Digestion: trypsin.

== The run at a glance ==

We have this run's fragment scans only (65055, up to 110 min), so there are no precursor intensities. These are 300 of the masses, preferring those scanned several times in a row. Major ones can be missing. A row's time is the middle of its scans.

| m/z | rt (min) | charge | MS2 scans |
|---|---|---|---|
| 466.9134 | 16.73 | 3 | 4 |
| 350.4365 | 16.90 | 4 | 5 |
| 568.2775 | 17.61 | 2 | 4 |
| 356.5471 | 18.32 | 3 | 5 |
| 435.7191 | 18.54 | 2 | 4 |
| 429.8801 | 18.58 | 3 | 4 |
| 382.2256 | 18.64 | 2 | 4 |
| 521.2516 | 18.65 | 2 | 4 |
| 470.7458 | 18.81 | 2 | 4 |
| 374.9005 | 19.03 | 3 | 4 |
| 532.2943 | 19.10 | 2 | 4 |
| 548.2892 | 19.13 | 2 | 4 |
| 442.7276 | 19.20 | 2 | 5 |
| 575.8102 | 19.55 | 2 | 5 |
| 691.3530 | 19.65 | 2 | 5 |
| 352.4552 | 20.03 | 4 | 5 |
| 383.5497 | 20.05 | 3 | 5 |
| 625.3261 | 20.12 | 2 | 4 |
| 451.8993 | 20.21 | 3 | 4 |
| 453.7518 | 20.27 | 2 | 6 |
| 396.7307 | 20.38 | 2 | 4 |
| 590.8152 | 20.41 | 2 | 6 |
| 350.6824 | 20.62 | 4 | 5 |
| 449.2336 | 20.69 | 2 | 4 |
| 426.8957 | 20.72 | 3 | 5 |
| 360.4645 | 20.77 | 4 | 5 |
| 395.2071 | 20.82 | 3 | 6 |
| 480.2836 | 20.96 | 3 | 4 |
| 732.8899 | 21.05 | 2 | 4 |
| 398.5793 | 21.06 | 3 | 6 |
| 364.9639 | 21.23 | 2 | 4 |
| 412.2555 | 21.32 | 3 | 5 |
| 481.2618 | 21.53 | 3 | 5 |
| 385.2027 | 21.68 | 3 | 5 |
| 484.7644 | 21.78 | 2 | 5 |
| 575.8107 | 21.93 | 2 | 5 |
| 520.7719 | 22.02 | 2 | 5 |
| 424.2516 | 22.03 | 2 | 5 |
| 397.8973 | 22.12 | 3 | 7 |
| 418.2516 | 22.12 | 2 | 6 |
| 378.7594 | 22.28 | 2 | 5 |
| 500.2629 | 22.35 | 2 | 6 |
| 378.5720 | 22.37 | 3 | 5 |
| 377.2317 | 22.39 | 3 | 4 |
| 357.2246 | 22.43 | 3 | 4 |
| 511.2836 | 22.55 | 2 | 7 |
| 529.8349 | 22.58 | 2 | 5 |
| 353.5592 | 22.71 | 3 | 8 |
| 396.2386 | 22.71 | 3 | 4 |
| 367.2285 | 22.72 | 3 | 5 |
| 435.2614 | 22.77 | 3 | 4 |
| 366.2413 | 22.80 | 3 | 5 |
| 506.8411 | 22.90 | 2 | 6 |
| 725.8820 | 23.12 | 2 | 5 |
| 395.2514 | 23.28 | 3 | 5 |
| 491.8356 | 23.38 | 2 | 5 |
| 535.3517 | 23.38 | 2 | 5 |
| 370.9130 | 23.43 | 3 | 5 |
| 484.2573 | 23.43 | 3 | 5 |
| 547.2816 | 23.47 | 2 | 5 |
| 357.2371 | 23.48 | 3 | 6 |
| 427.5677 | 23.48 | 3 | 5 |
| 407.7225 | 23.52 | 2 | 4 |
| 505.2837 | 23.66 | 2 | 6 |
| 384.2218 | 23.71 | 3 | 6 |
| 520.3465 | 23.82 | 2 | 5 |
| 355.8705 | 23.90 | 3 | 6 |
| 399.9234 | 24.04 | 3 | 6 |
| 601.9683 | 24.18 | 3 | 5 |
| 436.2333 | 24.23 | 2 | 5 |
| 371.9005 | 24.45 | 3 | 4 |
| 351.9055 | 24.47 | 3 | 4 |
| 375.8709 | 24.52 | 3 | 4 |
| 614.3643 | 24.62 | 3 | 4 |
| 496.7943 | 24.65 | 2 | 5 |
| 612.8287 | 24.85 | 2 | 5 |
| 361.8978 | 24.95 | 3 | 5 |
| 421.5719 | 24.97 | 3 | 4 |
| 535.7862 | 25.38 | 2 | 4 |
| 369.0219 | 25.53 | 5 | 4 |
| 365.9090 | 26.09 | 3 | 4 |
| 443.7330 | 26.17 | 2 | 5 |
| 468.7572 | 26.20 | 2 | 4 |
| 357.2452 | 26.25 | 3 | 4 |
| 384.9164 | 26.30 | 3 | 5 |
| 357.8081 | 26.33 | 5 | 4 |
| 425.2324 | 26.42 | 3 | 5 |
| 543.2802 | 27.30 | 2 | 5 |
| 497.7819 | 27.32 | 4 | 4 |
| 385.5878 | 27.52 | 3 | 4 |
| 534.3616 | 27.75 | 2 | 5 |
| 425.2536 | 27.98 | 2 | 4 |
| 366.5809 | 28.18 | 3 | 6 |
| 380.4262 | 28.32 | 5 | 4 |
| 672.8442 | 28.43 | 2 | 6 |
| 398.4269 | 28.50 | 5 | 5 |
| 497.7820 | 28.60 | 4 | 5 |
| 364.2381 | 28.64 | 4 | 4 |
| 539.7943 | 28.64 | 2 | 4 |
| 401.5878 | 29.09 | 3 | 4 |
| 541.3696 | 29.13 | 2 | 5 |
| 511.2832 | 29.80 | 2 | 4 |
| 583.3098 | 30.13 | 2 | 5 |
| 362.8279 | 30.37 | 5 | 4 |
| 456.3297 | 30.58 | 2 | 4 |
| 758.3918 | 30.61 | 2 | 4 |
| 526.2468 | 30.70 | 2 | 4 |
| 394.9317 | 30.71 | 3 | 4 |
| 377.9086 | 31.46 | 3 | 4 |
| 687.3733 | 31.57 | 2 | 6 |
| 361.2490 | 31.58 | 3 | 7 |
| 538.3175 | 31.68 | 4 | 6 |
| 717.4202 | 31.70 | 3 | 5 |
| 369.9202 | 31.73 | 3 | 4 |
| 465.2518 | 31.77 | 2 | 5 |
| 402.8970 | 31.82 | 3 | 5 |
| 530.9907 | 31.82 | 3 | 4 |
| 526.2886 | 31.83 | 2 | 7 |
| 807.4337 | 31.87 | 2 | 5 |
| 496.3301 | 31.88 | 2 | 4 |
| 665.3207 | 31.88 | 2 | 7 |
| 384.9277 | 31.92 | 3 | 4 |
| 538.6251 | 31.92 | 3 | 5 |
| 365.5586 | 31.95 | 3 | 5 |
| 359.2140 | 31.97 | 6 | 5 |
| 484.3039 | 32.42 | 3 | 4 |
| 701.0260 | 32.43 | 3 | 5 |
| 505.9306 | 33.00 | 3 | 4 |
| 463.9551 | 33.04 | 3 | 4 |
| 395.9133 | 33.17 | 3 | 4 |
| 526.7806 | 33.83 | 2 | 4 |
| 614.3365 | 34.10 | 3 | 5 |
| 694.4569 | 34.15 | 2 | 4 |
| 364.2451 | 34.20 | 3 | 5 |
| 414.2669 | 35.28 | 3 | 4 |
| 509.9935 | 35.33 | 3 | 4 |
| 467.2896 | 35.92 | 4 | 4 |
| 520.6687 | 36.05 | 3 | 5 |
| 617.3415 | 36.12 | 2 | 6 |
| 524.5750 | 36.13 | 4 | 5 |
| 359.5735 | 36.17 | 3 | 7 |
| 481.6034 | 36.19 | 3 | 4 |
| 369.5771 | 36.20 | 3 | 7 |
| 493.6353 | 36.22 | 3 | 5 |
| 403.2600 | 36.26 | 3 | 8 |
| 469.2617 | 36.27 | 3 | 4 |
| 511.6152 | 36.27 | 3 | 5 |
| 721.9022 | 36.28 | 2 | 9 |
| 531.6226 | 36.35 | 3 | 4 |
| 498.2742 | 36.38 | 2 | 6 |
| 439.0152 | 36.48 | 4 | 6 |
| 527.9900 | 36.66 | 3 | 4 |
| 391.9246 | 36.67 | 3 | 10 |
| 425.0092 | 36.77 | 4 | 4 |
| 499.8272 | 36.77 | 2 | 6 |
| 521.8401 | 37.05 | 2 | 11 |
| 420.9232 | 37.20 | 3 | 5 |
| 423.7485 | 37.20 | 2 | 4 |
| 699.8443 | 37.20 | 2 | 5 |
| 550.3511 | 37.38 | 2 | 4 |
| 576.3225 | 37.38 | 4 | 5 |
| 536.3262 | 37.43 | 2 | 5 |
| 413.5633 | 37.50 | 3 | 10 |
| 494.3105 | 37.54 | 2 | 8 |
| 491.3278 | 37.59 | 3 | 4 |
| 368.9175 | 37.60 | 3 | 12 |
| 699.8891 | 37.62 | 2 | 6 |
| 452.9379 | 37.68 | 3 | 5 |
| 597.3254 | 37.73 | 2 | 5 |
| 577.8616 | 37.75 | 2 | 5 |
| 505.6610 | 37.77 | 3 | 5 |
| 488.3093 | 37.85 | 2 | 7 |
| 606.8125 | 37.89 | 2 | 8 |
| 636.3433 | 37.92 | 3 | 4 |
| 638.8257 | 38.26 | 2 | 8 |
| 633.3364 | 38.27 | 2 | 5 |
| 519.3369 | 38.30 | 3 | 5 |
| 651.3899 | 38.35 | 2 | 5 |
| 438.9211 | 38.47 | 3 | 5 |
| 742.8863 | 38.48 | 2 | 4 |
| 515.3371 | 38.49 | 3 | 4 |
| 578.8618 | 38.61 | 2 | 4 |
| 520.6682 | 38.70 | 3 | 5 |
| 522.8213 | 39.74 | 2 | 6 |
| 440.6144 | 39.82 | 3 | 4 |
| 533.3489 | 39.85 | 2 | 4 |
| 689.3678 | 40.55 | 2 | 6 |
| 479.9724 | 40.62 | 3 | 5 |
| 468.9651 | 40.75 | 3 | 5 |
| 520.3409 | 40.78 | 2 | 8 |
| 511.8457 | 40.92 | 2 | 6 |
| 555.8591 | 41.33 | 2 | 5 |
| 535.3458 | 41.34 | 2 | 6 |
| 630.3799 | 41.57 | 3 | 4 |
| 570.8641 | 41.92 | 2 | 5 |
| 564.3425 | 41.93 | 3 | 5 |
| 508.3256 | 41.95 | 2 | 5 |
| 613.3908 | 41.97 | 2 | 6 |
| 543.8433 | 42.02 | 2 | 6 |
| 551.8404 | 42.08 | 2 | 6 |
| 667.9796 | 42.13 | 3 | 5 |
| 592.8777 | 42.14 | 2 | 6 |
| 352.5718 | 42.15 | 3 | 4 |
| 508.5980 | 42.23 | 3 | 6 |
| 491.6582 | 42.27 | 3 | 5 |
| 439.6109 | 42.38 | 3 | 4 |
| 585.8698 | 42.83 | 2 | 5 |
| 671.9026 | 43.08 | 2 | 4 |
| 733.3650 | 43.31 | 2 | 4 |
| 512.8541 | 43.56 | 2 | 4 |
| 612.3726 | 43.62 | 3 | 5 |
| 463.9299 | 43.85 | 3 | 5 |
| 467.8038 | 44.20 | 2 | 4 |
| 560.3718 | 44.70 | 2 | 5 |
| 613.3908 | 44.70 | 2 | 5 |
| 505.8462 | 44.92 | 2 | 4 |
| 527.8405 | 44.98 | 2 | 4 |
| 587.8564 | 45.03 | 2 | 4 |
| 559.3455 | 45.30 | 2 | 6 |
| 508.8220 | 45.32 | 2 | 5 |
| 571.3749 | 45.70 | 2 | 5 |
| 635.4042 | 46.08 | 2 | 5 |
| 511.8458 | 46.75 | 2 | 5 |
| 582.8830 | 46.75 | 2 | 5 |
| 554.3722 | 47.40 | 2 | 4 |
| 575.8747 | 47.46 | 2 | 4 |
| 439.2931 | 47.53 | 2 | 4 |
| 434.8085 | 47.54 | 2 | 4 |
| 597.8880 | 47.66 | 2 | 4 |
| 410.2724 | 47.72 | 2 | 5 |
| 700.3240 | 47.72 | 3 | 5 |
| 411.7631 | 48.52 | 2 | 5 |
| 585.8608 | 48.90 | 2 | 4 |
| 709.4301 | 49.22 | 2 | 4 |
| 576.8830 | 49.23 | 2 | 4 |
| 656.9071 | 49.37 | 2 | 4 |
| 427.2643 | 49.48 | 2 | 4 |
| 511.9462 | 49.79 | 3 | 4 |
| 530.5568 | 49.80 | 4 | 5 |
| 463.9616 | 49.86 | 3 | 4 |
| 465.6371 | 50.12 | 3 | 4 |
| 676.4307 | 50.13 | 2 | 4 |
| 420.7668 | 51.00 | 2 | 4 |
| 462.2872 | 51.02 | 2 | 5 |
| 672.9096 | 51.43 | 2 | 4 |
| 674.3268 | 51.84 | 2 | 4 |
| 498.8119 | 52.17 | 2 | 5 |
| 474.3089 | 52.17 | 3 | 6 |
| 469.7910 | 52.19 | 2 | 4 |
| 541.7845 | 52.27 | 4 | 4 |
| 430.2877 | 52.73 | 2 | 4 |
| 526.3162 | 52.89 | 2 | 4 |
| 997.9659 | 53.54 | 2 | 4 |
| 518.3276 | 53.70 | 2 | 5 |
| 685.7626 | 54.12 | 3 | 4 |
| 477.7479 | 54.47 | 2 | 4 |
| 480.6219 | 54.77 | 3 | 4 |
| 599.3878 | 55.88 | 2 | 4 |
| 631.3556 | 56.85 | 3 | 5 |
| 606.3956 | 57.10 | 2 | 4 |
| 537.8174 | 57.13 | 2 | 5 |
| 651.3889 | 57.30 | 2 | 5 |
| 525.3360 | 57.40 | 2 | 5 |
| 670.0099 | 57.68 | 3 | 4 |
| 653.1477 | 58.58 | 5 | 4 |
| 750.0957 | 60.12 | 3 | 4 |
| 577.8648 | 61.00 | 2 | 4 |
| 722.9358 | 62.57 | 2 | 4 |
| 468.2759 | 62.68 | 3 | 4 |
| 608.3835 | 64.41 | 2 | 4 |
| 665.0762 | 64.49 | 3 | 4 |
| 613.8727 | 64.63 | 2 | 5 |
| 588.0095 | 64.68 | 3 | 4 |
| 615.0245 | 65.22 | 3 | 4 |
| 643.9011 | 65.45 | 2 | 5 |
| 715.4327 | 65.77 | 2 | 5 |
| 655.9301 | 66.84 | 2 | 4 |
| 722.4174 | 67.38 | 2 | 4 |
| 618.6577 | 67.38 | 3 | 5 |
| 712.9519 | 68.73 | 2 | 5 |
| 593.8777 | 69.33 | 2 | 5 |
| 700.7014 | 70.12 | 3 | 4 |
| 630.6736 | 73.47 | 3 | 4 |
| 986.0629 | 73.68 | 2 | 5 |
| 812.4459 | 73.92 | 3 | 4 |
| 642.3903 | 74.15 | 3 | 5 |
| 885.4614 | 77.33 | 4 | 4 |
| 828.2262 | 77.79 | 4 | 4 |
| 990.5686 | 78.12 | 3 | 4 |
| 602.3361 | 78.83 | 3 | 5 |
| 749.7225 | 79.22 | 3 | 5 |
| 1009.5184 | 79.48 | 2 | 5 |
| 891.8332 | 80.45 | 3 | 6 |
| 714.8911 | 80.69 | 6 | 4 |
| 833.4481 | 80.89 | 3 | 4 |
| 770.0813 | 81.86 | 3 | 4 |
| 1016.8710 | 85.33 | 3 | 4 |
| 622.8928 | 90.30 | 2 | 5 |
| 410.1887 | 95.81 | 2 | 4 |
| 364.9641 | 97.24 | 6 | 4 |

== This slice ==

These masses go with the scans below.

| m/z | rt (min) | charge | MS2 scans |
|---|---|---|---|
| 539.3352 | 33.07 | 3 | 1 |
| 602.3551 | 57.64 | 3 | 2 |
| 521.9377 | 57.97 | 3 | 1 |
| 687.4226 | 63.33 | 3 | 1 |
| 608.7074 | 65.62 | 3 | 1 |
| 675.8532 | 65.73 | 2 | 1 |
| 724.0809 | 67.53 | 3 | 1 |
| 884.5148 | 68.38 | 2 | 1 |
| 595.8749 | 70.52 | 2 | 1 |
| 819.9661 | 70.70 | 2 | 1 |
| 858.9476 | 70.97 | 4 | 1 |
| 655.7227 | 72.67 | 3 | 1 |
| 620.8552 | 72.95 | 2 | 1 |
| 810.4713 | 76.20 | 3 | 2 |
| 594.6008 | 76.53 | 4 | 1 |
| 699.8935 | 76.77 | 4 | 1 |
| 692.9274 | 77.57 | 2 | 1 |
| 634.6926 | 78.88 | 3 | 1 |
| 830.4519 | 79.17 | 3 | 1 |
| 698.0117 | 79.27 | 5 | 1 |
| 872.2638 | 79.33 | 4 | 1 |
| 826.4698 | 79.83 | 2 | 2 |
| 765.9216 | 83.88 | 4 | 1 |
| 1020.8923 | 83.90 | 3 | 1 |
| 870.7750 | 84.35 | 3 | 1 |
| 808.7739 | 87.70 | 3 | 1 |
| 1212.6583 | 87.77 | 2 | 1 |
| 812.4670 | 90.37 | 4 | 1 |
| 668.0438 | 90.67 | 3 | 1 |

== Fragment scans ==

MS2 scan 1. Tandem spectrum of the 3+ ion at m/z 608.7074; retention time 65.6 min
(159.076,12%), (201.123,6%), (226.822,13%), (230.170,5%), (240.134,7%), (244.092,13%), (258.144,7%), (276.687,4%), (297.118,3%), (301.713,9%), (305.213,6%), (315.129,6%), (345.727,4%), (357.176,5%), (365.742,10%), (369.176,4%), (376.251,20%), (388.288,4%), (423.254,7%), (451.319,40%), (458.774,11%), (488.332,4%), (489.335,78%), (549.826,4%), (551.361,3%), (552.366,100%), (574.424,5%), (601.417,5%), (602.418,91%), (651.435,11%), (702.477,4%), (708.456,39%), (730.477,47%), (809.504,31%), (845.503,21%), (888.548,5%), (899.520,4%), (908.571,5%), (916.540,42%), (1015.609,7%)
Annotation: y1 +K(tmtpro) (451.319) | y2 +T (552.366) | y2^2 (276.687) | y3 +V (651.435) | y4 +G (708.456) | y5 +T (809.504) | y6 +V (908.571) | b1 +(tmtpro)-A (376.251) | b2 +L (489.335) | b3 +I (602.418) | b4 +Q (730.477) | b5 +N(deam) (845.503) | b6 +A (916.540) | b7 +V (1015.609) | y4-H2O^2 (345.727) | b6-NH3 (899.520) | a3 (574.424) | a4 (702.477) | a6 (888.548) | TG internal (159.076) | VT internal (201.123) | VTG-H2O internal (240.134) | QN(deam) internal (244.092) | VTG internal (258.144) | QN(deam)A internal (315.129) | IQN(deam) internal (357.176) | whole tag (305.213)
Best candidate: (tmtpro)-ALIQN(deam)AVTGVTK(tmtpro), high

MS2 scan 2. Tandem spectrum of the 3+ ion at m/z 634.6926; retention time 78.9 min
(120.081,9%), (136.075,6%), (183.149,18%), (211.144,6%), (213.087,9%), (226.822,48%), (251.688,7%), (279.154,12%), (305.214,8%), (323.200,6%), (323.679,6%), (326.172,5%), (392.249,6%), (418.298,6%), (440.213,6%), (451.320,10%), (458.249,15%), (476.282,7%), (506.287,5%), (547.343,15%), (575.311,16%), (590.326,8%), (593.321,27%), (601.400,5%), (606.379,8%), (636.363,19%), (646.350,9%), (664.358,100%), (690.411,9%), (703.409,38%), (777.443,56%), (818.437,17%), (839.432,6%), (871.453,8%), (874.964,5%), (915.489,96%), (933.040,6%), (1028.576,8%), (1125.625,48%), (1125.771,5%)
Annotation: y4 (476.282) | y5 +N (590.326) | y6 +L (703.409) | y7 +D (818.437) | y8 +P (915.489) | y8^2 (458.249) | y9 +L (1028.576) | y10 +P (1125.625) | b2 +(tmtpro)-NS (506.287) | b3 +S (593.321) | b4 +A (664.358) | b5 +L (777.443) | b3-H2O (575.311) | b4-H2O (646.350) | a4 (636.363) | LP-CO internal (183.149) | LP internal (211.144) | PD internal (213.087) | LPD internal (326.172) | PDLN internal (440.213) | whole tag (305.214)
Best candidate: (tmtpro)-NSSALPLPDLNITSR, high

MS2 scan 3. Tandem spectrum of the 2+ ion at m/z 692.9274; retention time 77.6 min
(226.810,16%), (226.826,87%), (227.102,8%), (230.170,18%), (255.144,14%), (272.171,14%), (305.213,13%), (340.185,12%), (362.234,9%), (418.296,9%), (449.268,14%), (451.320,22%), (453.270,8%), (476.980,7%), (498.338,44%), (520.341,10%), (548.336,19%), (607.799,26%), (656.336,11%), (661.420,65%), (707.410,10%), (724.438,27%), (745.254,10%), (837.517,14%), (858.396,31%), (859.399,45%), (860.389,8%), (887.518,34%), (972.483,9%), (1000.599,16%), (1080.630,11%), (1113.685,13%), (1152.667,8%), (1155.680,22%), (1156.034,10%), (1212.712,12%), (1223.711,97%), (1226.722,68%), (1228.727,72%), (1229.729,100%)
Annotation: y2 +PR (272.171) | y4 +IL (498.338) | y6 +PE (724.438) | y7 +L (837.517) | b1 +(tmtpro)-G (362.234) | b2 +S (449.268) | b3 +V (548.336) | b4 +L (661.420) | b6 +PE (887.518) | b7 +I (1000.599) | b8 +L (1113.685) | y2-NH3 (255.144) | y6-NH3 (707.410) | a3 (520.341) | LPE internal (340.185) | LPEI internal (453.270) | whole tag (305.213)
Best candidate: (tmtpro)-GSVLPEILPR, high

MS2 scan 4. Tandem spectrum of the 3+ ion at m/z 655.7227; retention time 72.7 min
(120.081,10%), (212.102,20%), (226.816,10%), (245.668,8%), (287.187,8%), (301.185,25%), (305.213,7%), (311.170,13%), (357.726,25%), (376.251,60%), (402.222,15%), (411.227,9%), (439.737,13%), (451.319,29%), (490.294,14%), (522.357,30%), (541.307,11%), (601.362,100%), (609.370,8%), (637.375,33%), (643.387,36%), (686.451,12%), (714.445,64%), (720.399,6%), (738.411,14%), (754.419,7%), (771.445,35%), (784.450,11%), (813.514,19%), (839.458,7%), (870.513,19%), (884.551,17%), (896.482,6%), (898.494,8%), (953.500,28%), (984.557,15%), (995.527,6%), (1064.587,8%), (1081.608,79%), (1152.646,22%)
Annotation: y6 (643.387) | y7 +Q (771.445) | y8 +V (870.513) | y9 +N (984.557) | y10 +P (1081.608) | y10^2 (541.307) | y11 +A (1152.646) | b1 +(tmtpro)-A (376.251) | b3 +PQ (601.362) | b4 +L (714.445) | b5 +V (813.514) | b6 +A (884.551) | y7-NH3 (754.419) | y10-NH3 (1064.587) | a4 (686.451) | PN internal (212.102) | PNV internal (311.170) | whole tag (305.213)
Best candidate: (tmtpro)-APQLVAPNVQGGLQLR, high
Likely co-fragmented peptide: (tmtpro)-AGGFTTGGLNFDAK(tmtpro)/3 at m/z 655.36, with y1 (451.319) | b3 (490.294) | y2 (522.357) | b5 (738.411) | y4 (784.450) | b6 (839.458) | b7 (896.482) | y5 (898.494) | b8 (953.500)

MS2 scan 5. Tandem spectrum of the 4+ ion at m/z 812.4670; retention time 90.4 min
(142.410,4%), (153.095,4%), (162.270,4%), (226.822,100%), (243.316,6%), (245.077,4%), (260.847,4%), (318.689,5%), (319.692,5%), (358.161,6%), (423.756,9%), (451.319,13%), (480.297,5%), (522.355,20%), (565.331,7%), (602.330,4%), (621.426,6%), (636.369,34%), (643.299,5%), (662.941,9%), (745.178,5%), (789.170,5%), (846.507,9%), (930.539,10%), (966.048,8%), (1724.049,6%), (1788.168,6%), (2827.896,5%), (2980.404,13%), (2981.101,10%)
Annotation: y1 +K(tmtpro) (451.319) | y2 +A (522.355) | y3 +V (621.426) | y7^2 (662.941) | y11^2 (930.539) | y12^2 +A (966.048) | b2 +(tmtpro)-M(ox)I (565.331) | b3 +A (636.369) | b5 +PI (846.507) | LDE internal (358.161)
Best candidate: (tmtpro)-M(ox)IAPILDEIADEYQGK(tmtpro)LTVAK(tmtpro), fairly high

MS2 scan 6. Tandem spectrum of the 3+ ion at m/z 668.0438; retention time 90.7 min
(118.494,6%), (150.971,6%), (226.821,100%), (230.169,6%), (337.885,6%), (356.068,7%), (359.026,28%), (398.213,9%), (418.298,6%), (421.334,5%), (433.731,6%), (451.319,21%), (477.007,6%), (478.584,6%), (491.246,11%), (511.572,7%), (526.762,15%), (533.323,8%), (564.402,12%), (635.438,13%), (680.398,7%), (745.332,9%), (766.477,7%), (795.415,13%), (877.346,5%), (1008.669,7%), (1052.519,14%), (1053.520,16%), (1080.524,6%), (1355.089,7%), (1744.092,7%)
Annotation: y1 +K(tmtpro) (451.319) | y2 +L (564.402) | y3 +A (635.438) | y4 +M (766.477) | b1 +(tmtpro)-I (418.298) | b2 +D (533.323) | b3 +F (680.398) | b4 +D (795.415) | b7 +ADA (1052.519) | b7 13C (1053.520)
Best candidate: (tmtpro)-IDFDADALAMALK(tmtpro), high

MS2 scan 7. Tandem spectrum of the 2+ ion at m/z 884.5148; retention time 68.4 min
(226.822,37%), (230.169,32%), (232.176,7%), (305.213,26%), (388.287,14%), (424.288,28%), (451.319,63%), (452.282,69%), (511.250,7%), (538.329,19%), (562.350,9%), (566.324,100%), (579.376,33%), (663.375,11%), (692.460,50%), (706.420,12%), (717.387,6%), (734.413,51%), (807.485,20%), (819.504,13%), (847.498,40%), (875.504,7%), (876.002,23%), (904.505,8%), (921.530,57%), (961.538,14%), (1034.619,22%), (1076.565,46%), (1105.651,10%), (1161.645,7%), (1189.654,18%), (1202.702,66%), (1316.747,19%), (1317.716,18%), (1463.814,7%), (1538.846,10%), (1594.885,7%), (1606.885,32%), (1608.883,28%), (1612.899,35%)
Annotation: y1 +K(tmtpro) (451.319) | y2 +Q (579.376) | y3 +L (692.460) | y4 +D (807.485) | y5 +N (921.530) | y6 +I (1034.619) | y7 +A (1105.651) | y8 +P (1202.702) | y9 +N (1316.747) | b1 +(tmtpro)-F (452.282) | b2 +N (566.324) | b3 +P (663.375) | b4 +A (734.413) | b5 +I (847.498) | b6 +N (961.538) | b7 +D (1076.565) | b8 +L (1189.654) | b9 +Q (1317.716) | y2-NH3 (562.350) | y5-NH3 (904.505) | b4-NH3 (717.387) | a1 (424.288) | a2 (538.329) | a4 (706.420) | a5 (819.504) | p-H2O^2 (875.504) | p-NH3^2 (876.002) | PAIND internal (511.250) | whole tag (305.213)
Best candidate: (tmtpro)-FNPAINDLQK(tmtpro), high

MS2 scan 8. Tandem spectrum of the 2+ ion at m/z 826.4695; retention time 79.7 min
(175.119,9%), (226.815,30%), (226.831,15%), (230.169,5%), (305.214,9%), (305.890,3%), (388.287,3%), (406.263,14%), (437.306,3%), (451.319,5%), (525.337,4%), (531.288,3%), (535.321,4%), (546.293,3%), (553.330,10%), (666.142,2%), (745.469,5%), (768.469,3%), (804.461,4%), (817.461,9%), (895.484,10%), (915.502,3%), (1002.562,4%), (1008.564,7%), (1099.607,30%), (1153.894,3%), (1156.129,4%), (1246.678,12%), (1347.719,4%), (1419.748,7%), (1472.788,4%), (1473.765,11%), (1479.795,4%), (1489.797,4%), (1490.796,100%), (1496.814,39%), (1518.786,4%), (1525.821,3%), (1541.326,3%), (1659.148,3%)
Annotation: y1 +R (175.119) | y4 +NLE (531.288) | y9 (1002.562) | y10 +P (1099.607) | y11 +F (1246.678) | b1 +(tmtpro)-T (406.263) | b2 +F (553.330) | b6 (895.484) | b7 +I (1008.564) | b2-H2O (535.321) | a2 (525.337) | p-H2O^2 (817.461) | whole tag (305.214)
Best candidate: (tmtpro)-TFPSSAILNLER, high

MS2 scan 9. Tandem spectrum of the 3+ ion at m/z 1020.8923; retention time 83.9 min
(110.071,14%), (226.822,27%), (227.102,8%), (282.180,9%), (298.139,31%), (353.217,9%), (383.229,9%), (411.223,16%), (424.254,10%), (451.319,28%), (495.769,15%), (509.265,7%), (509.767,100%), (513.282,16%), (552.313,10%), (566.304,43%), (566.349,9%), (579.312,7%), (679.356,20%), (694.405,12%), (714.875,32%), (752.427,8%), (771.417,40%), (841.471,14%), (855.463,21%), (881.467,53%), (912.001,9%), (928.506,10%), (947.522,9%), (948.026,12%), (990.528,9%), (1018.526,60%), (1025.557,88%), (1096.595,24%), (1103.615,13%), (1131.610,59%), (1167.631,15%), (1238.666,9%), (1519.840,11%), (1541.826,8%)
Annotation: y1 +K(tmtpro) (451.319) | y2 +D (566.349) | y3 +Q (694.405) | y4 +F (841.471) | y5 +S (928.506) | y6 +P (1025.557) | y6^2 (513.282) | y7 +A (1096.595) | y8 +A (1167.631) | y9 +A (1238.666) | y12 +PAL (1519.840) | b4 (752.427) | b5 +E (881.467) | b6 +H (1018.526) | b6^2 (509.767) | b7 +I (1131.610) | b7^2 (566.304) | b9^2 +PE (679.356) | b10^2 +A (714.875) | b11 +L (1541.826) | b11^2 (771.417) | b13^2 +PA (855.463) | b14^2 +L (912.001) | b15^2 +A (947.522) | a6 (990.528) | a7 (1103.615) | PE internal (227.102) | ALP internal (282.180) | PEA internal (298.139) | ALPA internal (353.217) | IPEA internal (411.223) | PALAA internal (424.254) | PEALPA internal (579.312) | immonium H (110.071) | b15^2 13C (948.026)
Best candidate: (tmtpro)-LNGYEHIPEALPALAAAPSFQDK(tmtpro), high

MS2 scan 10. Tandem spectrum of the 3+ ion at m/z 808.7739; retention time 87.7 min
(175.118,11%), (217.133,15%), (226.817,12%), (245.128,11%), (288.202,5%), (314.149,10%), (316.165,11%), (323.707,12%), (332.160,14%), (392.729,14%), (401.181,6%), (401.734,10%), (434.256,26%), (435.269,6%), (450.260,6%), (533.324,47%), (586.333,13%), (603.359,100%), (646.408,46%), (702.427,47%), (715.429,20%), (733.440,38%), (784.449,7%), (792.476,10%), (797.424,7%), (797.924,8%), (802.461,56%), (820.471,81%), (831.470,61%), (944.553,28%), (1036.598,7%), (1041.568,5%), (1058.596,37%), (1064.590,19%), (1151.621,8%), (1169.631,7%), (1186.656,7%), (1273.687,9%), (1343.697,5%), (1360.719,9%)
Annotation: y1 +R (175.118) | y2 +I (288.202) | y3 +F (435.269) | y5 +PA (603.359) | y6 +V (702.427) | y7 +E (831.470) | y8 +L (944.553) | y9 +N (1058.596) | y10 +Q (1186.656) | y11 +S (1273.687) | y12 +S (1360.719) | b1 +(tmtpro)-E (434.256) | b2 +V (533.324) | b3 +L (646.408) | b4 +S (733.440) | b5 +S (820.471) | b7 +PF (1064.590) | b8 +S (1151.621) | y5-NH3 (586.333) | y9-NH3 (1041.568) | y10-NH3 (1169.631) | y12-NH3 (1343.697) | b4-H2O (715.429) | b5-H2O (802.461) | a5 (792.476) | a7 (1036.598) | PF-CO internal (217.133) | PF internal (245.128) | SPF-H2O internal (314.149) | PAF internal (316.165) | SPF internal (332.160)
Best candidate: (tmtpro)-EVLSSPFSSQNLEVPAFIR, high

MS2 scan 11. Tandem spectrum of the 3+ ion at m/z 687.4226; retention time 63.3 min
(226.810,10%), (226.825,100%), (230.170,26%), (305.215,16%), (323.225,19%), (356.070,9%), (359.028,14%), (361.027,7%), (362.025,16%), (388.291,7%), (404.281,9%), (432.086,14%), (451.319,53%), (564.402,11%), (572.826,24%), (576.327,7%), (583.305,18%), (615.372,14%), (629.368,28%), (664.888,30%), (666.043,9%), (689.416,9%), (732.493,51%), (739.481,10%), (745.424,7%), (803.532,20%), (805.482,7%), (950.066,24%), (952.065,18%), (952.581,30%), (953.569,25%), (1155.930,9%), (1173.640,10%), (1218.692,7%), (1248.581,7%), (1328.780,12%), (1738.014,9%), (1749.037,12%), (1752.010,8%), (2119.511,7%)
Annotation: y1 +K(tmtpro) (451.319) | y2 +L (564.402) | y4 +PA (732.493) | y5 +A (803.532) | y8^2 +K(tmtpro)EI (739.481) | b2 +(tmtpro)-YN(deam) (583.305) | b4^2 +K(tmtpro)E (572.826) | b5^2 +I (629.368) | b6 +A (1328.780) | b6^2 (664.888) | b9^2 +PAL (805.482) | whole tag (305.215)
Best candidate: (tmtpro)-YN(deam)K(tmtpro)EIAPALK(tmtpro), high

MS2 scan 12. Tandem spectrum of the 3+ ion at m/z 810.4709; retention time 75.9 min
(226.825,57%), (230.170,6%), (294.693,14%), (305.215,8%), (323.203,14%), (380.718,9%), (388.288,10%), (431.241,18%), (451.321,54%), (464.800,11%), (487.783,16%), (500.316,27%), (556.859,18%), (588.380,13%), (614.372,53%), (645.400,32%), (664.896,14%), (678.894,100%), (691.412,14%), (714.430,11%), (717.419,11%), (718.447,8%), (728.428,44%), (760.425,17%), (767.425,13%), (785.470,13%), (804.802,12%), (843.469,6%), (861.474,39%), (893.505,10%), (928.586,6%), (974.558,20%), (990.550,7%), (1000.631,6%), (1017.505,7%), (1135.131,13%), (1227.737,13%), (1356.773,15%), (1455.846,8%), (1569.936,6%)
Annotation: y1 +K(tmtpro) (451.321) | y2 +H (588.380) | y2^2 (294.693) | y3 +G (645.400) | y3^2 (323.203) | y4 +D (760.425) | y4^2 (380.718) | y5 +T (861.474) | y5^2 (431.241) | y6 +I (974.558) | y6^2 (487.783) | b4 (718.447) | b6 +PI (928.586) | b6^2 (464.800) | b7^2 +A (500.316) | b8^2 +L (556.859) | b9 +D (1227.737) | b9^2 (614.372) | b10 +E (1356.773) | b10^2 (678.894) | b11 +V (1455.846) | b11^2 (728.428) | y5-H2O (843.469) | p-NH3^3 (804.802) | whole tag (305.215)
Best candidate: (tmtpro)-RGSLPIALDEVITDGHK(tmtpro), high

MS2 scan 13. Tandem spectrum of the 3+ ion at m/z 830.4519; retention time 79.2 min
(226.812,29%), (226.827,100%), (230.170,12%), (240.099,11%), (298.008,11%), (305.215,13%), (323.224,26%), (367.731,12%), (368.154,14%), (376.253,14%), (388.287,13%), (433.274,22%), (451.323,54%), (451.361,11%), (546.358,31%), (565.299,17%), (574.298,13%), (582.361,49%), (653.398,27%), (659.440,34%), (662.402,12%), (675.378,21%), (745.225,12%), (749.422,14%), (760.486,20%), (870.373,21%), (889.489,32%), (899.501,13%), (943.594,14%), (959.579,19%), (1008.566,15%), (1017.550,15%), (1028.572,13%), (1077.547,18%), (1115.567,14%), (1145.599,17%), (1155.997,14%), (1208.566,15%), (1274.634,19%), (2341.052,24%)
Annotation: y7 (889.489) | y8 +Q (1017.550) | y9 +Q (1145.599) | y10 +E (1274.634) | b1 +(tmtpro)-Q (433.274) | b2 +L (546.358) | b3 +I (659.440) | b4 +T (760.486) | b6 +AQ (959.579) | whole tag (305.215)
Best candidate: (tmtpro)-QLITAQQQEQQSLNWLTR, medium or (tmtpro)-QLLTAQQQEQQSLNWLTR, very low
The I/L forms fit the peaks equally well.

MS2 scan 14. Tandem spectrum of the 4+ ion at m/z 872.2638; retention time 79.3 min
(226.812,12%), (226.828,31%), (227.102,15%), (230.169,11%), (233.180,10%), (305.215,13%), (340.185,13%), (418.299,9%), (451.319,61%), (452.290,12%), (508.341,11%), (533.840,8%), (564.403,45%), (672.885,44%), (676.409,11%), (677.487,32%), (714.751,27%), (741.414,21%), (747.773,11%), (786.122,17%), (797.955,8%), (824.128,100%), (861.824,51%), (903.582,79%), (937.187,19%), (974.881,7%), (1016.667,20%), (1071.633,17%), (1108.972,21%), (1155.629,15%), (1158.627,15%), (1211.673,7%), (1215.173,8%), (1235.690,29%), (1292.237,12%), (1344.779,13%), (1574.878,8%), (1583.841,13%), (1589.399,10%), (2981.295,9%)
Annotation: y1 +K(tmtpro) (451.319) | y2 +L (564.403) | y3 +L (677.487) | y5 +PE (903.582) | y5^2 (452.290) | y6 +L (1016.667) | b1 +(tmtpro)-L (418.299) | b4^2 +SK(tmtpro)E (533.840) | b6^2 +YD (672.885) | b7^2 +H (741.414) | b8^2 +I (797.955) | b9^3 +K(tmtpro) (676.409) | b10^3 +D (714.751) | b11^3 +V (747.773) | b13^2 +ND (1235.690) | b13^3 (824.128) | b14^2 +L (1292.237) | b14^3 (861.824) | b16^3 +PE (937.187) | b17^3 +L (974.881) | PE internal (227.102) | LPE internal (340.185) | whole tag (305.215)
Best candidate: (tmtpro)-LSK(tmtpro)EYDHIK(tmtpro)DVNDLPELLK(tmtpro), high

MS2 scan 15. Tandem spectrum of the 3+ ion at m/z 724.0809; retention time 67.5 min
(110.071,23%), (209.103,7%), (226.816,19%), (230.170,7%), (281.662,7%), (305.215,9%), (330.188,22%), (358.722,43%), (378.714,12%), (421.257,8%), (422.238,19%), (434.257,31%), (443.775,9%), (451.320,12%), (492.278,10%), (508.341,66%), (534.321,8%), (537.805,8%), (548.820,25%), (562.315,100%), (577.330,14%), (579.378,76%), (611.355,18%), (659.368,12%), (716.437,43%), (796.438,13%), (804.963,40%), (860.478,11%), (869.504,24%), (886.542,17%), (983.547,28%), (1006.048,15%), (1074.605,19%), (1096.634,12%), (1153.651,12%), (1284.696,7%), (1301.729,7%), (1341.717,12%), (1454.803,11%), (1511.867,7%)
Annotation: y1 +K(tmtpro) (451.320) | y2 +G (508.341) | y3 +A (579.378) | y4 +H (716.437) | y4^2 (358.722) | y6 +GL (886.542) | y6^2 (443.775) | y8 +GM (1074.605) | y8^2 (537.805) | y10 +NI (1301.729) | y12 +PI (1511.867) | y13^2 +P (804.963) | b1 +(tmtpro)-E (434.257) | b2 +Q (562.315) | b3 +P (659.368) | b5 +PI (869.504) | b6 +N (983.547) | b7 +I (1096.634) | b8 +G (1153.651) | b9 +M (1284.696) | b10 +G (1341.717) | b11 +L (1454.803) | b12^2 +H (796.438) | a2 (534.321) | HA internal (209.103) | PPIN internal (422.238) | immonium H (110.071) | whole tag (305.215)
Best candidate: (tmtpro)-EQPPINIGMGLHAGK(tmtpro), high

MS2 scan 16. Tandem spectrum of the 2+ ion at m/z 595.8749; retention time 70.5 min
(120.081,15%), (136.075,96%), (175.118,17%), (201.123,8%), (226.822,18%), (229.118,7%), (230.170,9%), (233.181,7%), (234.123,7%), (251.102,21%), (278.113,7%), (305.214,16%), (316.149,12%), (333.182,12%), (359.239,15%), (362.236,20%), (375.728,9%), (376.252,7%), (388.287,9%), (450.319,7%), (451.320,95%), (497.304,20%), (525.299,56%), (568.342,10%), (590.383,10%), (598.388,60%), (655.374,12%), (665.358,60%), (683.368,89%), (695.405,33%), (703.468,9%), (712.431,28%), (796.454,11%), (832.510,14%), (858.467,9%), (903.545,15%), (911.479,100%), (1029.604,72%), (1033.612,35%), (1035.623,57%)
Annotation: y1 +R (175.118) | y3 +AL (359.239) | b1 +(tmtpro)-A (376.252) | b3 +LT (590.383) | b4 +L (703.468) | b5 +E (832.510) | b6 +A (903.545) | whole tag (305.214)
Best candidate: (tmtpro)-ALTLEALR, fairly high

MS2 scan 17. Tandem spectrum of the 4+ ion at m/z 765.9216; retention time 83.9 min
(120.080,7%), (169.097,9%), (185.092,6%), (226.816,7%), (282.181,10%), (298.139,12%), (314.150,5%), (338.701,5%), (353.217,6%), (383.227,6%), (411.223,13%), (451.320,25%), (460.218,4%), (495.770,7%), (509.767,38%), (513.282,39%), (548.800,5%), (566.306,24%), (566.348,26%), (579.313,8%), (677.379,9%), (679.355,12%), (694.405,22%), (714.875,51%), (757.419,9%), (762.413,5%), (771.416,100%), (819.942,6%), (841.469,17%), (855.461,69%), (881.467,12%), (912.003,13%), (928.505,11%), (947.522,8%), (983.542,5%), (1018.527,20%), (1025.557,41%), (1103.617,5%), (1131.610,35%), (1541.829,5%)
The same neutral mass as scan 9, at another charge and at about the same time. The peaks in common include scan 9's b15^2, y1, y2, y3, y4, y5, y6 and y6^2.
Annotation: y1 +K(tmtpro) (451.320) | y2 +D (566.348) | y3 +Q (694.405) | y4 +F (841.469) | y5 +S (928.505) | y6 +P (1025.557) | y6^2 (513.282) | y7^2 +A (548.800) | b5 (881.467) | b6 +H (1018.527) | b6^2 (509.767) | b7 +I (1131.610) | b7^2 (566.306) | b9^2 +PE (679.355) | b10^2 +A (714.875) | b11 +L (1541.829) | b11^2 (771.416) | b12^2 +P (819.942) | b13^2 +A (855.461) | b14^2 +L (912.003) | b15^2 +A (947.522) | y3-NH3 (677.379) | y3-H2O^2 (338.701) | b11-H2O^2 (762.413) | a7 (1103.617) | PA internal (169.097) | PS internal (185.092) | ALP internal (282.181) | PEA internal (298.139) | ALPA internal (353.217) | IPEA internal (411.223) | PSFQ internal (460.218) | PEALPA internal (579.313) | immonium F (120.080)
Best candidate: (tmtpro)-LNGYEHIPEALPALAAAPSFQDK(tmtpro), high

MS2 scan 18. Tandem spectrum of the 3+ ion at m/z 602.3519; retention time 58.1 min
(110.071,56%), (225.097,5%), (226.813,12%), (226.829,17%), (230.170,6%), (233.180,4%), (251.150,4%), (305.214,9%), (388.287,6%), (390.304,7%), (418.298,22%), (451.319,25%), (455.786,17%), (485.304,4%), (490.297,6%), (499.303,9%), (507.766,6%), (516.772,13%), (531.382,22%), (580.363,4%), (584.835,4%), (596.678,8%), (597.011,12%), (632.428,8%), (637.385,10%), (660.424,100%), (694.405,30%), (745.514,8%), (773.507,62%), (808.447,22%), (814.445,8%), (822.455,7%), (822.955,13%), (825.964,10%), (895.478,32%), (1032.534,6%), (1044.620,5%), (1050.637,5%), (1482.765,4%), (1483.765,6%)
Annotation: y1 +K(tmtpro) (451.319) | y2 +E (580.363) | y3 +G (637.385) | y4 +G (694.405) | y5 +N (808.447) | y6 +S (895.478) | y7 +H (1032.534) | y7^2 (516.772) | b1 +(tmtpro)-L (418.298) | b2 +L (531.382) | b3 +E (660.424) | b4 +I (773.507) | b5^2 +H (455.786) | b6^2 +S (499.303) | b8^2 +NG (584.835) | y7-H2O^2 (507.766) | b6-H2O^2 (490.297) | a1 (390.304) | a3 (632.428) | a4 (745.514) | p-NH3^3 (596.678) | HS internal (225.097) | IH internal (251.150) | immonium H (110.071) | whole tag (305.214) | p-NH3^3 13C (597.011)
Best candidate: (tmtpro)-LLEIHSNGGEK(tmtpro), high

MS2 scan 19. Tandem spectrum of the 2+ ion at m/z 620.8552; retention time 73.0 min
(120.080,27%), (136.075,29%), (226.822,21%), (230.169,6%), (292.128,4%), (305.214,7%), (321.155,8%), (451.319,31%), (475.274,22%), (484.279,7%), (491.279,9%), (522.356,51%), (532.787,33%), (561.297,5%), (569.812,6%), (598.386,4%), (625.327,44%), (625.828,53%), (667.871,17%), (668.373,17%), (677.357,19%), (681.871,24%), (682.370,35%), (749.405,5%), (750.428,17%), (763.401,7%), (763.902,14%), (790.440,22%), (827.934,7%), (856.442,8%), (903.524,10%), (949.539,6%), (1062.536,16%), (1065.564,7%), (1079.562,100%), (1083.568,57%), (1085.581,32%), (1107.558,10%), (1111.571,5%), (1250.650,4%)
Annotation: y5 (750.428) | b2 +(tmtpro)-GE (491.279) | b3 +W (677.357) | b4 +L (790.440) | b5 +L (903.524) | y2-NH3 (321.155) | immonium Y (136.075) | whole tag (305.214)
Best candidate: (tmtpro)-GEWLLYR, fairly high

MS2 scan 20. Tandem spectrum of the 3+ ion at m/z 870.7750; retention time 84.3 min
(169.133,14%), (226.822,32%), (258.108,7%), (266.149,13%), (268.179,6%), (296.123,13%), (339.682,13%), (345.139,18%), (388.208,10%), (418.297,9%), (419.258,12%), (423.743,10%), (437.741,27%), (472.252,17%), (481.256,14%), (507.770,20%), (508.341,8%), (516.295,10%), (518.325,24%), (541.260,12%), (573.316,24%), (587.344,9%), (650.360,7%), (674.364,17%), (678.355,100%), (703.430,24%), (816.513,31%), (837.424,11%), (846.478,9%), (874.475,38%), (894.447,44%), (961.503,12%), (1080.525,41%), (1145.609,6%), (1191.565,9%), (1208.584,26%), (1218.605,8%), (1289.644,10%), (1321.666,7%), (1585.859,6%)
Annotation: y4 (516.295) | y5 +G (573.316) | y6 +T (674.364) | y7 +Y (837.424) | y8 +G (894.447) | y9 +W (1080.525) | y10 +Q (1208.584) | y11 +I (1321.666) | b1 +(tmtpro)-N (419.258) | b2 +V (518.325) | b3 +C(cam) (678.355) | b5 +PV (874.475) | b6 +S (961.503) | b9 +AAD (1218.605) | b10 +A (1289.644) | y10-NH3 (1191.565) | a3 (650.360) | a5 (846.478) | AAD internal (258.108) | SAAD internal (345.139) | PVSAAD internal (541.260)
Best candidate: (tmtpro)-NVC(cam)PVSAADAIQWGYTGPMLR, high

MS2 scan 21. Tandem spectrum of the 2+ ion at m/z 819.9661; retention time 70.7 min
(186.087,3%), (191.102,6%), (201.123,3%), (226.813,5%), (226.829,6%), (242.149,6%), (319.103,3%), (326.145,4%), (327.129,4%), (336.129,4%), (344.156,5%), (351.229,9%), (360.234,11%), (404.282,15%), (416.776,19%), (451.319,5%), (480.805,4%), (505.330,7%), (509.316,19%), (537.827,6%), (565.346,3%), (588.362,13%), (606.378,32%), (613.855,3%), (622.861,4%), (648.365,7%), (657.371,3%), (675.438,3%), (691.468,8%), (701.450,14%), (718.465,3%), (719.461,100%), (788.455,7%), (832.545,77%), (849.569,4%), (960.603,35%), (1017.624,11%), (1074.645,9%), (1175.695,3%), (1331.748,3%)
Annotation: y2 +TA (191.102) | b1 +(tmtpro)-V (404.282) | b2 +T (505.330) | b3 +T (606.378) | b4 +I (719.461) | b5 +I (832.545) | b6 +Q (960.603) | b7 +G (1017.624) | b8 +G (1074.645) | b9 +T (1175.695) | b3-H2O (588.362) | b4-H2O (701.450) | b11-H2O (1331.748) | a4 (691.468) | QG internal (186.087) | VT internal (201.123) | IQ internal (242.149) | QGGT internal (344.156)
Best candidate: (tmtpro)-VTTIIQGGTSSVTA, high

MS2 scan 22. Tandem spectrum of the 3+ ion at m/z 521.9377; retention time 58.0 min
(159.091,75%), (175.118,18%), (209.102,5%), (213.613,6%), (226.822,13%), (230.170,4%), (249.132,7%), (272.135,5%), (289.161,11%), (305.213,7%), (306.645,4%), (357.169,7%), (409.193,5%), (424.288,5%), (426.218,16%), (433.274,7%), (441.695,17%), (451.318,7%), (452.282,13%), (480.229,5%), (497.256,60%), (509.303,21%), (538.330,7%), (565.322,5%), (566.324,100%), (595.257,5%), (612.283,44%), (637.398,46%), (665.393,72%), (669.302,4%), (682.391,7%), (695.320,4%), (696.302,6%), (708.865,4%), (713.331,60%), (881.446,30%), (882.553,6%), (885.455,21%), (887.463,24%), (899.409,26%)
Annotation: y1 +R (175.118) | y2 +N (289.161) | y3 +H (426.218) | y3^2 (213.613) | y4 +A (497.256) | y4^2 (249.132) | y5 +D (612.283) | y5^2 (306.645) | y6 +T (713.331) | y6^2 (357.169) | y7 +W (899.409) | b1 +(tmtpro)-F (452.282) | b2 +G (509.303) | b3 +G (566.324) | b4 +V (665.393) | y2-NH3 (272.135) | y3-NH3 (409.193) | y4-NH3 (480.229) | y5-NH3 (595.257) | y6-H2O (695.320) | y6-NH3 (696.302) | y7-NH3^2 (441.695) | a1 (424.288) | a3 (538.330) | a4 (637.398) | AH internal (209.102) | immonium W (159.091) | whole tag (305.213)
Best candidate: (tmtpro)-FGGVWTDAHNR, high

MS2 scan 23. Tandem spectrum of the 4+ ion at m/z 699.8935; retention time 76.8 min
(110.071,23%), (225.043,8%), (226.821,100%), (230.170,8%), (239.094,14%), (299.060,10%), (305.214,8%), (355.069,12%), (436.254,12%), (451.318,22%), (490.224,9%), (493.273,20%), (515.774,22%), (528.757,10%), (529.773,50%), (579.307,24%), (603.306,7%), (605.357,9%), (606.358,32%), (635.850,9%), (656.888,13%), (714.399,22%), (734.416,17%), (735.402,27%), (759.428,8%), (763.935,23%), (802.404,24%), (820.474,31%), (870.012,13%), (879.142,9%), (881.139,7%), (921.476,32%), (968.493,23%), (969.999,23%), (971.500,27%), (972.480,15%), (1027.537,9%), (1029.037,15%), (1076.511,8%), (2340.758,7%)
Annotation: y1 +K(tmtpro) (451.318) | y7^2 (656.888) | y8^2 +D (714.399) | y9^2 +V (763.935) | y10^2 +L (820.474) | y11^2 +V (870.012) | b1 +(tmtpro)-M (436.254) | b2 +G (493.273) | b3 +I (606.358) | b4 +E (735.402) | b5 +W (921.476) | b6^2 +H (529.773) | b7^2 +V (579.307) | b8^2 +L (635.850) | immonium H (110.071) | whole tag (305.214)
Best candidate: (tmtpro)-MGIEWHVLVDGDEAGK(tmtpro)K(tmtpro), high

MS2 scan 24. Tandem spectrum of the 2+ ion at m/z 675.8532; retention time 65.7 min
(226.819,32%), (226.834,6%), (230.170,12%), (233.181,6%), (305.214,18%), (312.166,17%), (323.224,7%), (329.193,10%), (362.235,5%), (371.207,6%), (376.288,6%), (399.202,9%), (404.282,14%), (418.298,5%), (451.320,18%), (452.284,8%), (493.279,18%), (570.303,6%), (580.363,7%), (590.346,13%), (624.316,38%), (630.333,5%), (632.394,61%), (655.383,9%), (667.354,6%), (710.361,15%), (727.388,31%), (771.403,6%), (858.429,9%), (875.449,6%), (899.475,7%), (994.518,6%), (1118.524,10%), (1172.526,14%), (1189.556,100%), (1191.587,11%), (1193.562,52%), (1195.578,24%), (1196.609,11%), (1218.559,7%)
Annotation: y3 +PGR (329.193) | y6 +PGF (630.333) | y7 +P (727.388) | y8 +M (858.429) | b1 +(tmtpro)-G (362.235) | b2 +M (493.279) | b3 +M (624.316) | b6 +PPG (875.449) | y3-NH3 (312.166) | y7-NH3 (710.361) | PPGF internal (399.202) | whole tag (305.214)
Best candidate: (tmtpro)-GMMPPGFPGR, high

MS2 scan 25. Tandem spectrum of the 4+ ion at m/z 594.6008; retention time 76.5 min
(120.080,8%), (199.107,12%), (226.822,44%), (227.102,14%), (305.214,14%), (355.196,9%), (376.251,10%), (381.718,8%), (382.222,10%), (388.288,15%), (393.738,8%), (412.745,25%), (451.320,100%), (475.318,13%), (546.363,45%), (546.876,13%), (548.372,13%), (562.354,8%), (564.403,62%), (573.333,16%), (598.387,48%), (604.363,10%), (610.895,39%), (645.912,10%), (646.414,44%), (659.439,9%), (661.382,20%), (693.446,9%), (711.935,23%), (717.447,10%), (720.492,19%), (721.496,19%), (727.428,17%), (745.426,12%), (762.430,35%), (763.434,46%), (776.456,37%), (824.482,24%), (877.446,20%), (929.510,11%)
Annotation: y1 +K(tmtpro) (451.320) | y2 +F (598.387) | y3 +E (727.428) | y4 +P (824.482) | y4^2 (412.745) | b1 +(tmtpro)-A (376.251) | b2 +V (475.318) | b4 +AL (659.439) | b6^2 +K(tmtpro)E (610.895) | b7^2 +A (646.414) | b8^2 +M (711.935) | b9^2 +E (776.456) | EP-CO internal (199.107) | EP internal (227.102) | K(tmtpro)E internal (562.354) | immonium F (120.080) | whole tag (305.214)
Best candidate: (tmtpro)-AVALK(tmtpro)EAMEPEFK(tmtpro), high

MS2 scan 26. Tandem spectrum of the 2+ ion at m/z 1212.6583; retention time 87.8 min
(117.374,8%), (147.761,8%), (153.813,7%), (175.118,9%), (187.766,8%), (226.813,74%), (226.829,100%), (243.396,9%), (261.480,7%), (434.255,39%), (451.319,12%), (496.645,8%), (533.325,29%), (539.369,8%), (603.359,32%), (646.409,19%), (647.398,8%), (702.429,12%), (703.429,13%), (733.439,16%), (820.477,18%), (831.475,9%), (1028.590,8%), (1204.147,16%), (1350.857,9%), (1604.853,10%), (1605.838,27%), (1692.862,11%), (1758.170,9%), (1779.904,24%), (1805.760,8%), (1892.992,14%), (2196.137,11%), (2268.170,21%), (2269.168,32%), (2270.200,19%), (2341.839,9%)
The same neutral mass as scan 10, in a different charge state and at about the same time. The peaks in common include scan 10's b2, b3, b4, b5, y1, y5, y6 and y7.
Annotation: y1 +R (175.118) | y5 (603.359) | y6 +V (702.429) | y7 +E (831.475) | y14 (1604.853) | b1 +(tmtpro)-E (434.255) | b2 +V (533.325) | b3 +L (646.409) | b4 +S (733.439) | b5 +S (820.477) | p-NH3^2 (1204.147)
Best candidate: (tmtpro)-EVLSSPFSSQNLEVPAFIR, high

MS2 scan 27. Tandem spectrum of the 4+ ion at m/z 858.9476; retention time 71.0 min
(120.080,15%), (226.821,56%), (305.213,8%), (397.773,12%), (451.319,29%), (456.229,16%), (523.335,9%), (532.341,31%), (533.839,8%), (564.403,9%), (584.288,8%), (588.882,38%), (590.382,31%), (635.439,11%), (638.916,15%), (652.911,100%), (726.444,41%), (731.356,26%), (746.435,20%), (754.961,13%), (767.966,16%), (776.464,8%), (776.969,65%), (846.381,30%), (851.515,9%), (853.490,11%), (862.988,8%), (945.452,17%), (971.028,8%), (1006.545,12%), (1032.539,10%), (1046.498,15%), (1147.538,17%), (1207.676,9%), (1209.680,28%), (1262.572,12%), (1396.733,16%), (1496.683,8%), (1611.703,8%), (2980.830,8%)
Annotation: y4 (456.229) | y5 +Q (584.288) | y6 +F (731.356) | y7 +D (846.381) | y8 +V (945.452) | y9 +T (1046.498) | y10 +T (1147.538) | y11 +D (1262.572) | y13 +SF (1496.683) | y14 +N(deam) (1611.703) | b2^2 +(tmtpro)-GK(tmtpro) (397.773) | b5^2 +PAT (532.341) | b6^2 +L (588.882) | b7^2 +Q (652.911) | b8^2 +F (726.444) | b9^2 +T (776.969) | b5-H2O^2 (523.335) | b9-H2O^2 (767.966) | immonium F (120.080) | whole tag (305.213)
Best candidate: (tmtpro)-GK(tmtpro)PATLQFTPTAN(deam)SFDTTVDFQGSHR, fairly high

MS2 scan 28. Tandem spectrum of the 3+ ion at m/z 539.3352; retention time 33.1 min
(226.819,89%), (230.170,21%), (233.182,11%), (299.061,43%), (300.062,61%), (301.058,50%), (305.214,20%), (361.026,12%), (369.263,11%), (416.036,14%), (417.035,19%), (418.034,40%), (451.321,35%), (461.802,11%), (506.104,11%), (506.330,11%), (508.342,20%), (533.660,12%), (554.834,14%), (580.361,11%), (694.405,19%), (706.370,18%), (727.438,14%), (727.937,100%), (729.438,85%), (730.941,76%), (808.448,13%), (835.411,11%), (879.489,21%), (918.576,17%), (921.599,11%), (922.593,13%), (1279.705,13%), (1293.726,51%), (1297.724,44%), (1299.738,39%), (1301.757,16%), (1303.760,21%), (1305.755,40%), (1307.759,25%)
Annotation: y1 +K(tmtpro) (451.321) | y2 +G (508.342) | y4 +GE (694.405) | y5 +N (808.448) | y6 +A (879.489) | b1^2 +(tmtpro)-K(tmtpro) (369.263) | b3 +AN (922.593) | b3^2 (461.802) | b5^2 +GE (554.834) | p-NH3^3 (533.660) | whole tag (305.214)
Best candidate: (tmtpro)-K(tmtpro)ANGEGK(tmtpro), fairly high

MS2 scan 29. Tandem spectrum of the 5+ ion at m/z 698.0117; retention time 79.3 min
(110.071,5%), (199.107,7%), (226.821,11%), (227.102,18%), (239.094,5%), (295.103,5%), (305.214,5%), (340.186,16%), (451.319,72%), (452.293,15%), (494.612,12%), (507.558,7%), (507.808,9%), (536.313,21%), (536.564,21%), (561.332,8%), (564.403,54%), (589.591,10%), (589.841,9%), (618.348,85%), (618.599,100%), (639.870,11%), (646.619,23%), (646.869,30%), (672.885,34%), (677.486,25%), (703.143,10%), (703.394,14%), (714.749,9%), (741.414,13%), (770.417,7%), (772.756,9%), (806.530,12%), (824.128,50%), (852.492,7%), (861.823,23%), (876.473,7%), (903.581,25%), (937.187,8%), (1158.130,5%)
The same neutral mass as scan 14, at another charge and at about the same time. Shared peaks include scan 14's b13^3, b14^3, b16^3, y1, y2, y3, y5 and y5^2.
Annotation: y1 +K(tmtpro) (451.319) | y2 +L (564.403) | y3 +L (677.486) | y4 +E (806.530) | y5 +P (903.581) | y5^2 (452.293) | b6^2 (672.885) | b7^2 +H (741.414) | b7^3 (494.612) | b10^3 +IK(tmtpro)D (714.749) | b13^3 +VND (824.128) | b14^3 +L (861.823) | b16^3 +PE (937.187) | PE-CO internal (199.107) | PE internal (227.102) | LPE internal (340.186) | immonium H (110.071) | whole tag (305.214)
Best candidate: (tmtpro)-LSK(tmtpro)EYDHIK(tmtpro)DVNDLPELLK(tmtpro), high

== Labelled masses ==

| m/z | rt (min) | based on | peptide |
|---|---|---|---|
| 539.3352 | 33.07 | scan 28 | (tmtpro)-K(tmtpro)ANGEGK(tmtpro) |
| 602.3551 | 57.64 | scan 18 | (tmtpro)-LLEIHSNGGEK(tmtpro) |
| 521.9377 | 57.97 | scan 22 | (tmtpro)-FGGVWTDAHNR |
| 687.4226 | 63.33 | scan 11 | (tmtpro)-YN(deam)K(tmtpro)EIAPALK(tmtpro) |
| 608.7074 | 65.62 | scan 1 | (tmtpro)-ALIQN(deam)AVTGVTK(tmtpro) |
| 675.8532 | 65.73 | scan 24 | (tmtpro)-GMMPPGFPGR |
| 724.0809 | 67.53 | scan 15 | (tmtpro)-EQPPINIGMGLHAGK(tmtpro) |
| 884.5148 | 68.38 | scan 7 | (tmtpro)-FNPAINDLQK(tmtpro) |
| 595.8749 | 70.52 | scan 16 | (tmtpro)-ALTLEALR |
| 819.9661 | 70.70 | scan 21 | (tmtpro)-VTTIIQGGTSSVTA |
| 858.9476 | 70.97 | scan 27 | (tmtpro)-GK(tmtpro)PATLQFTPTAN(deam)SFDTTVDFQGSHR |
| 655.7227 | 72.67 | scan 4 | (tmtpro)-APQLVAPNVQGGLQLR |
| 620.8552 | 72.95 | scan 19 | (tmtpro)-GEWLLYR |
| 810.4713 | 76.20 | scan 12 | (tmtpro)-RGSLPIALDEVITDGHK(tmtpro) |
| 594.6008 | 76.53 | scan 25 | (tmtpro)-AVALK(tmtpro)EAMEPEFK(tmtpro) |
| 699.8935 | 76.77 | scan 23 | (tmtpro)-MGIEWHVLVDGDEAGK(tmtpro)K(tmtpro) |
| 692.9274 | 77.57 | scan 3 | (tmtpro)-GSVLPEILPR |
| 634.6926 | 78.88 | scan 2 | (tmtpro)-NSSALPLPDLNITSR |
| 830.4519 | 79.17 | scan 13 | (tmtpro)-QLITAQQQEQQSLNWLTR (I or L uncertain) |
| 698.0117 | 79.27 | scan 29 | (tmtpro)-LSK(tmtpro)EYDHIK(tmtpro)DVNDLPELLK(tmtpro) |
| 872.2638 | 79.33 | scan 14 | (tmtpro)-LSK(tmtpro)EYDHIK(tmtpro)DVNDLPELLK(tmtpro) |
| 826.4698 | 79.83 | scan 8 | (tmtpro)-TFPSSAILNLER |
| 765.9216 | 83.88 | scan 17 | (tmtpro)-LNGYEHIPEALPALAAAPSFQDK(tmtpro) |
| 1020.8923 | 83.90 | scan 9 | (tmtpro)-LNGYEHIPEALPALAAAPSFQDK(tmtpro) |
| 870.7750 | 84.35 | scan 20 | (tmtpro)-NVC(cam)PVSAADAIQWGYTGPMLR |
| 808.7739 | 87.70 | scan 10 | (tmtpro)-EVLSSPFSSQNLEVPAFIR |
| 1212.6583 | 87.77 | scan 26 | (tmtpro)-EVLSSPFSSQNLEVPAFIR |
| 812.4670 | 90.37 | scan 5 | (tmtpro)-M(ox)IAPILDEIADEYQGK(tmtpro)LTVAK(tmtpro) |
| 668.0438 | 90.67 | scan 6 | (tmtpro)-IDFDADALAMALK(tmtpro) |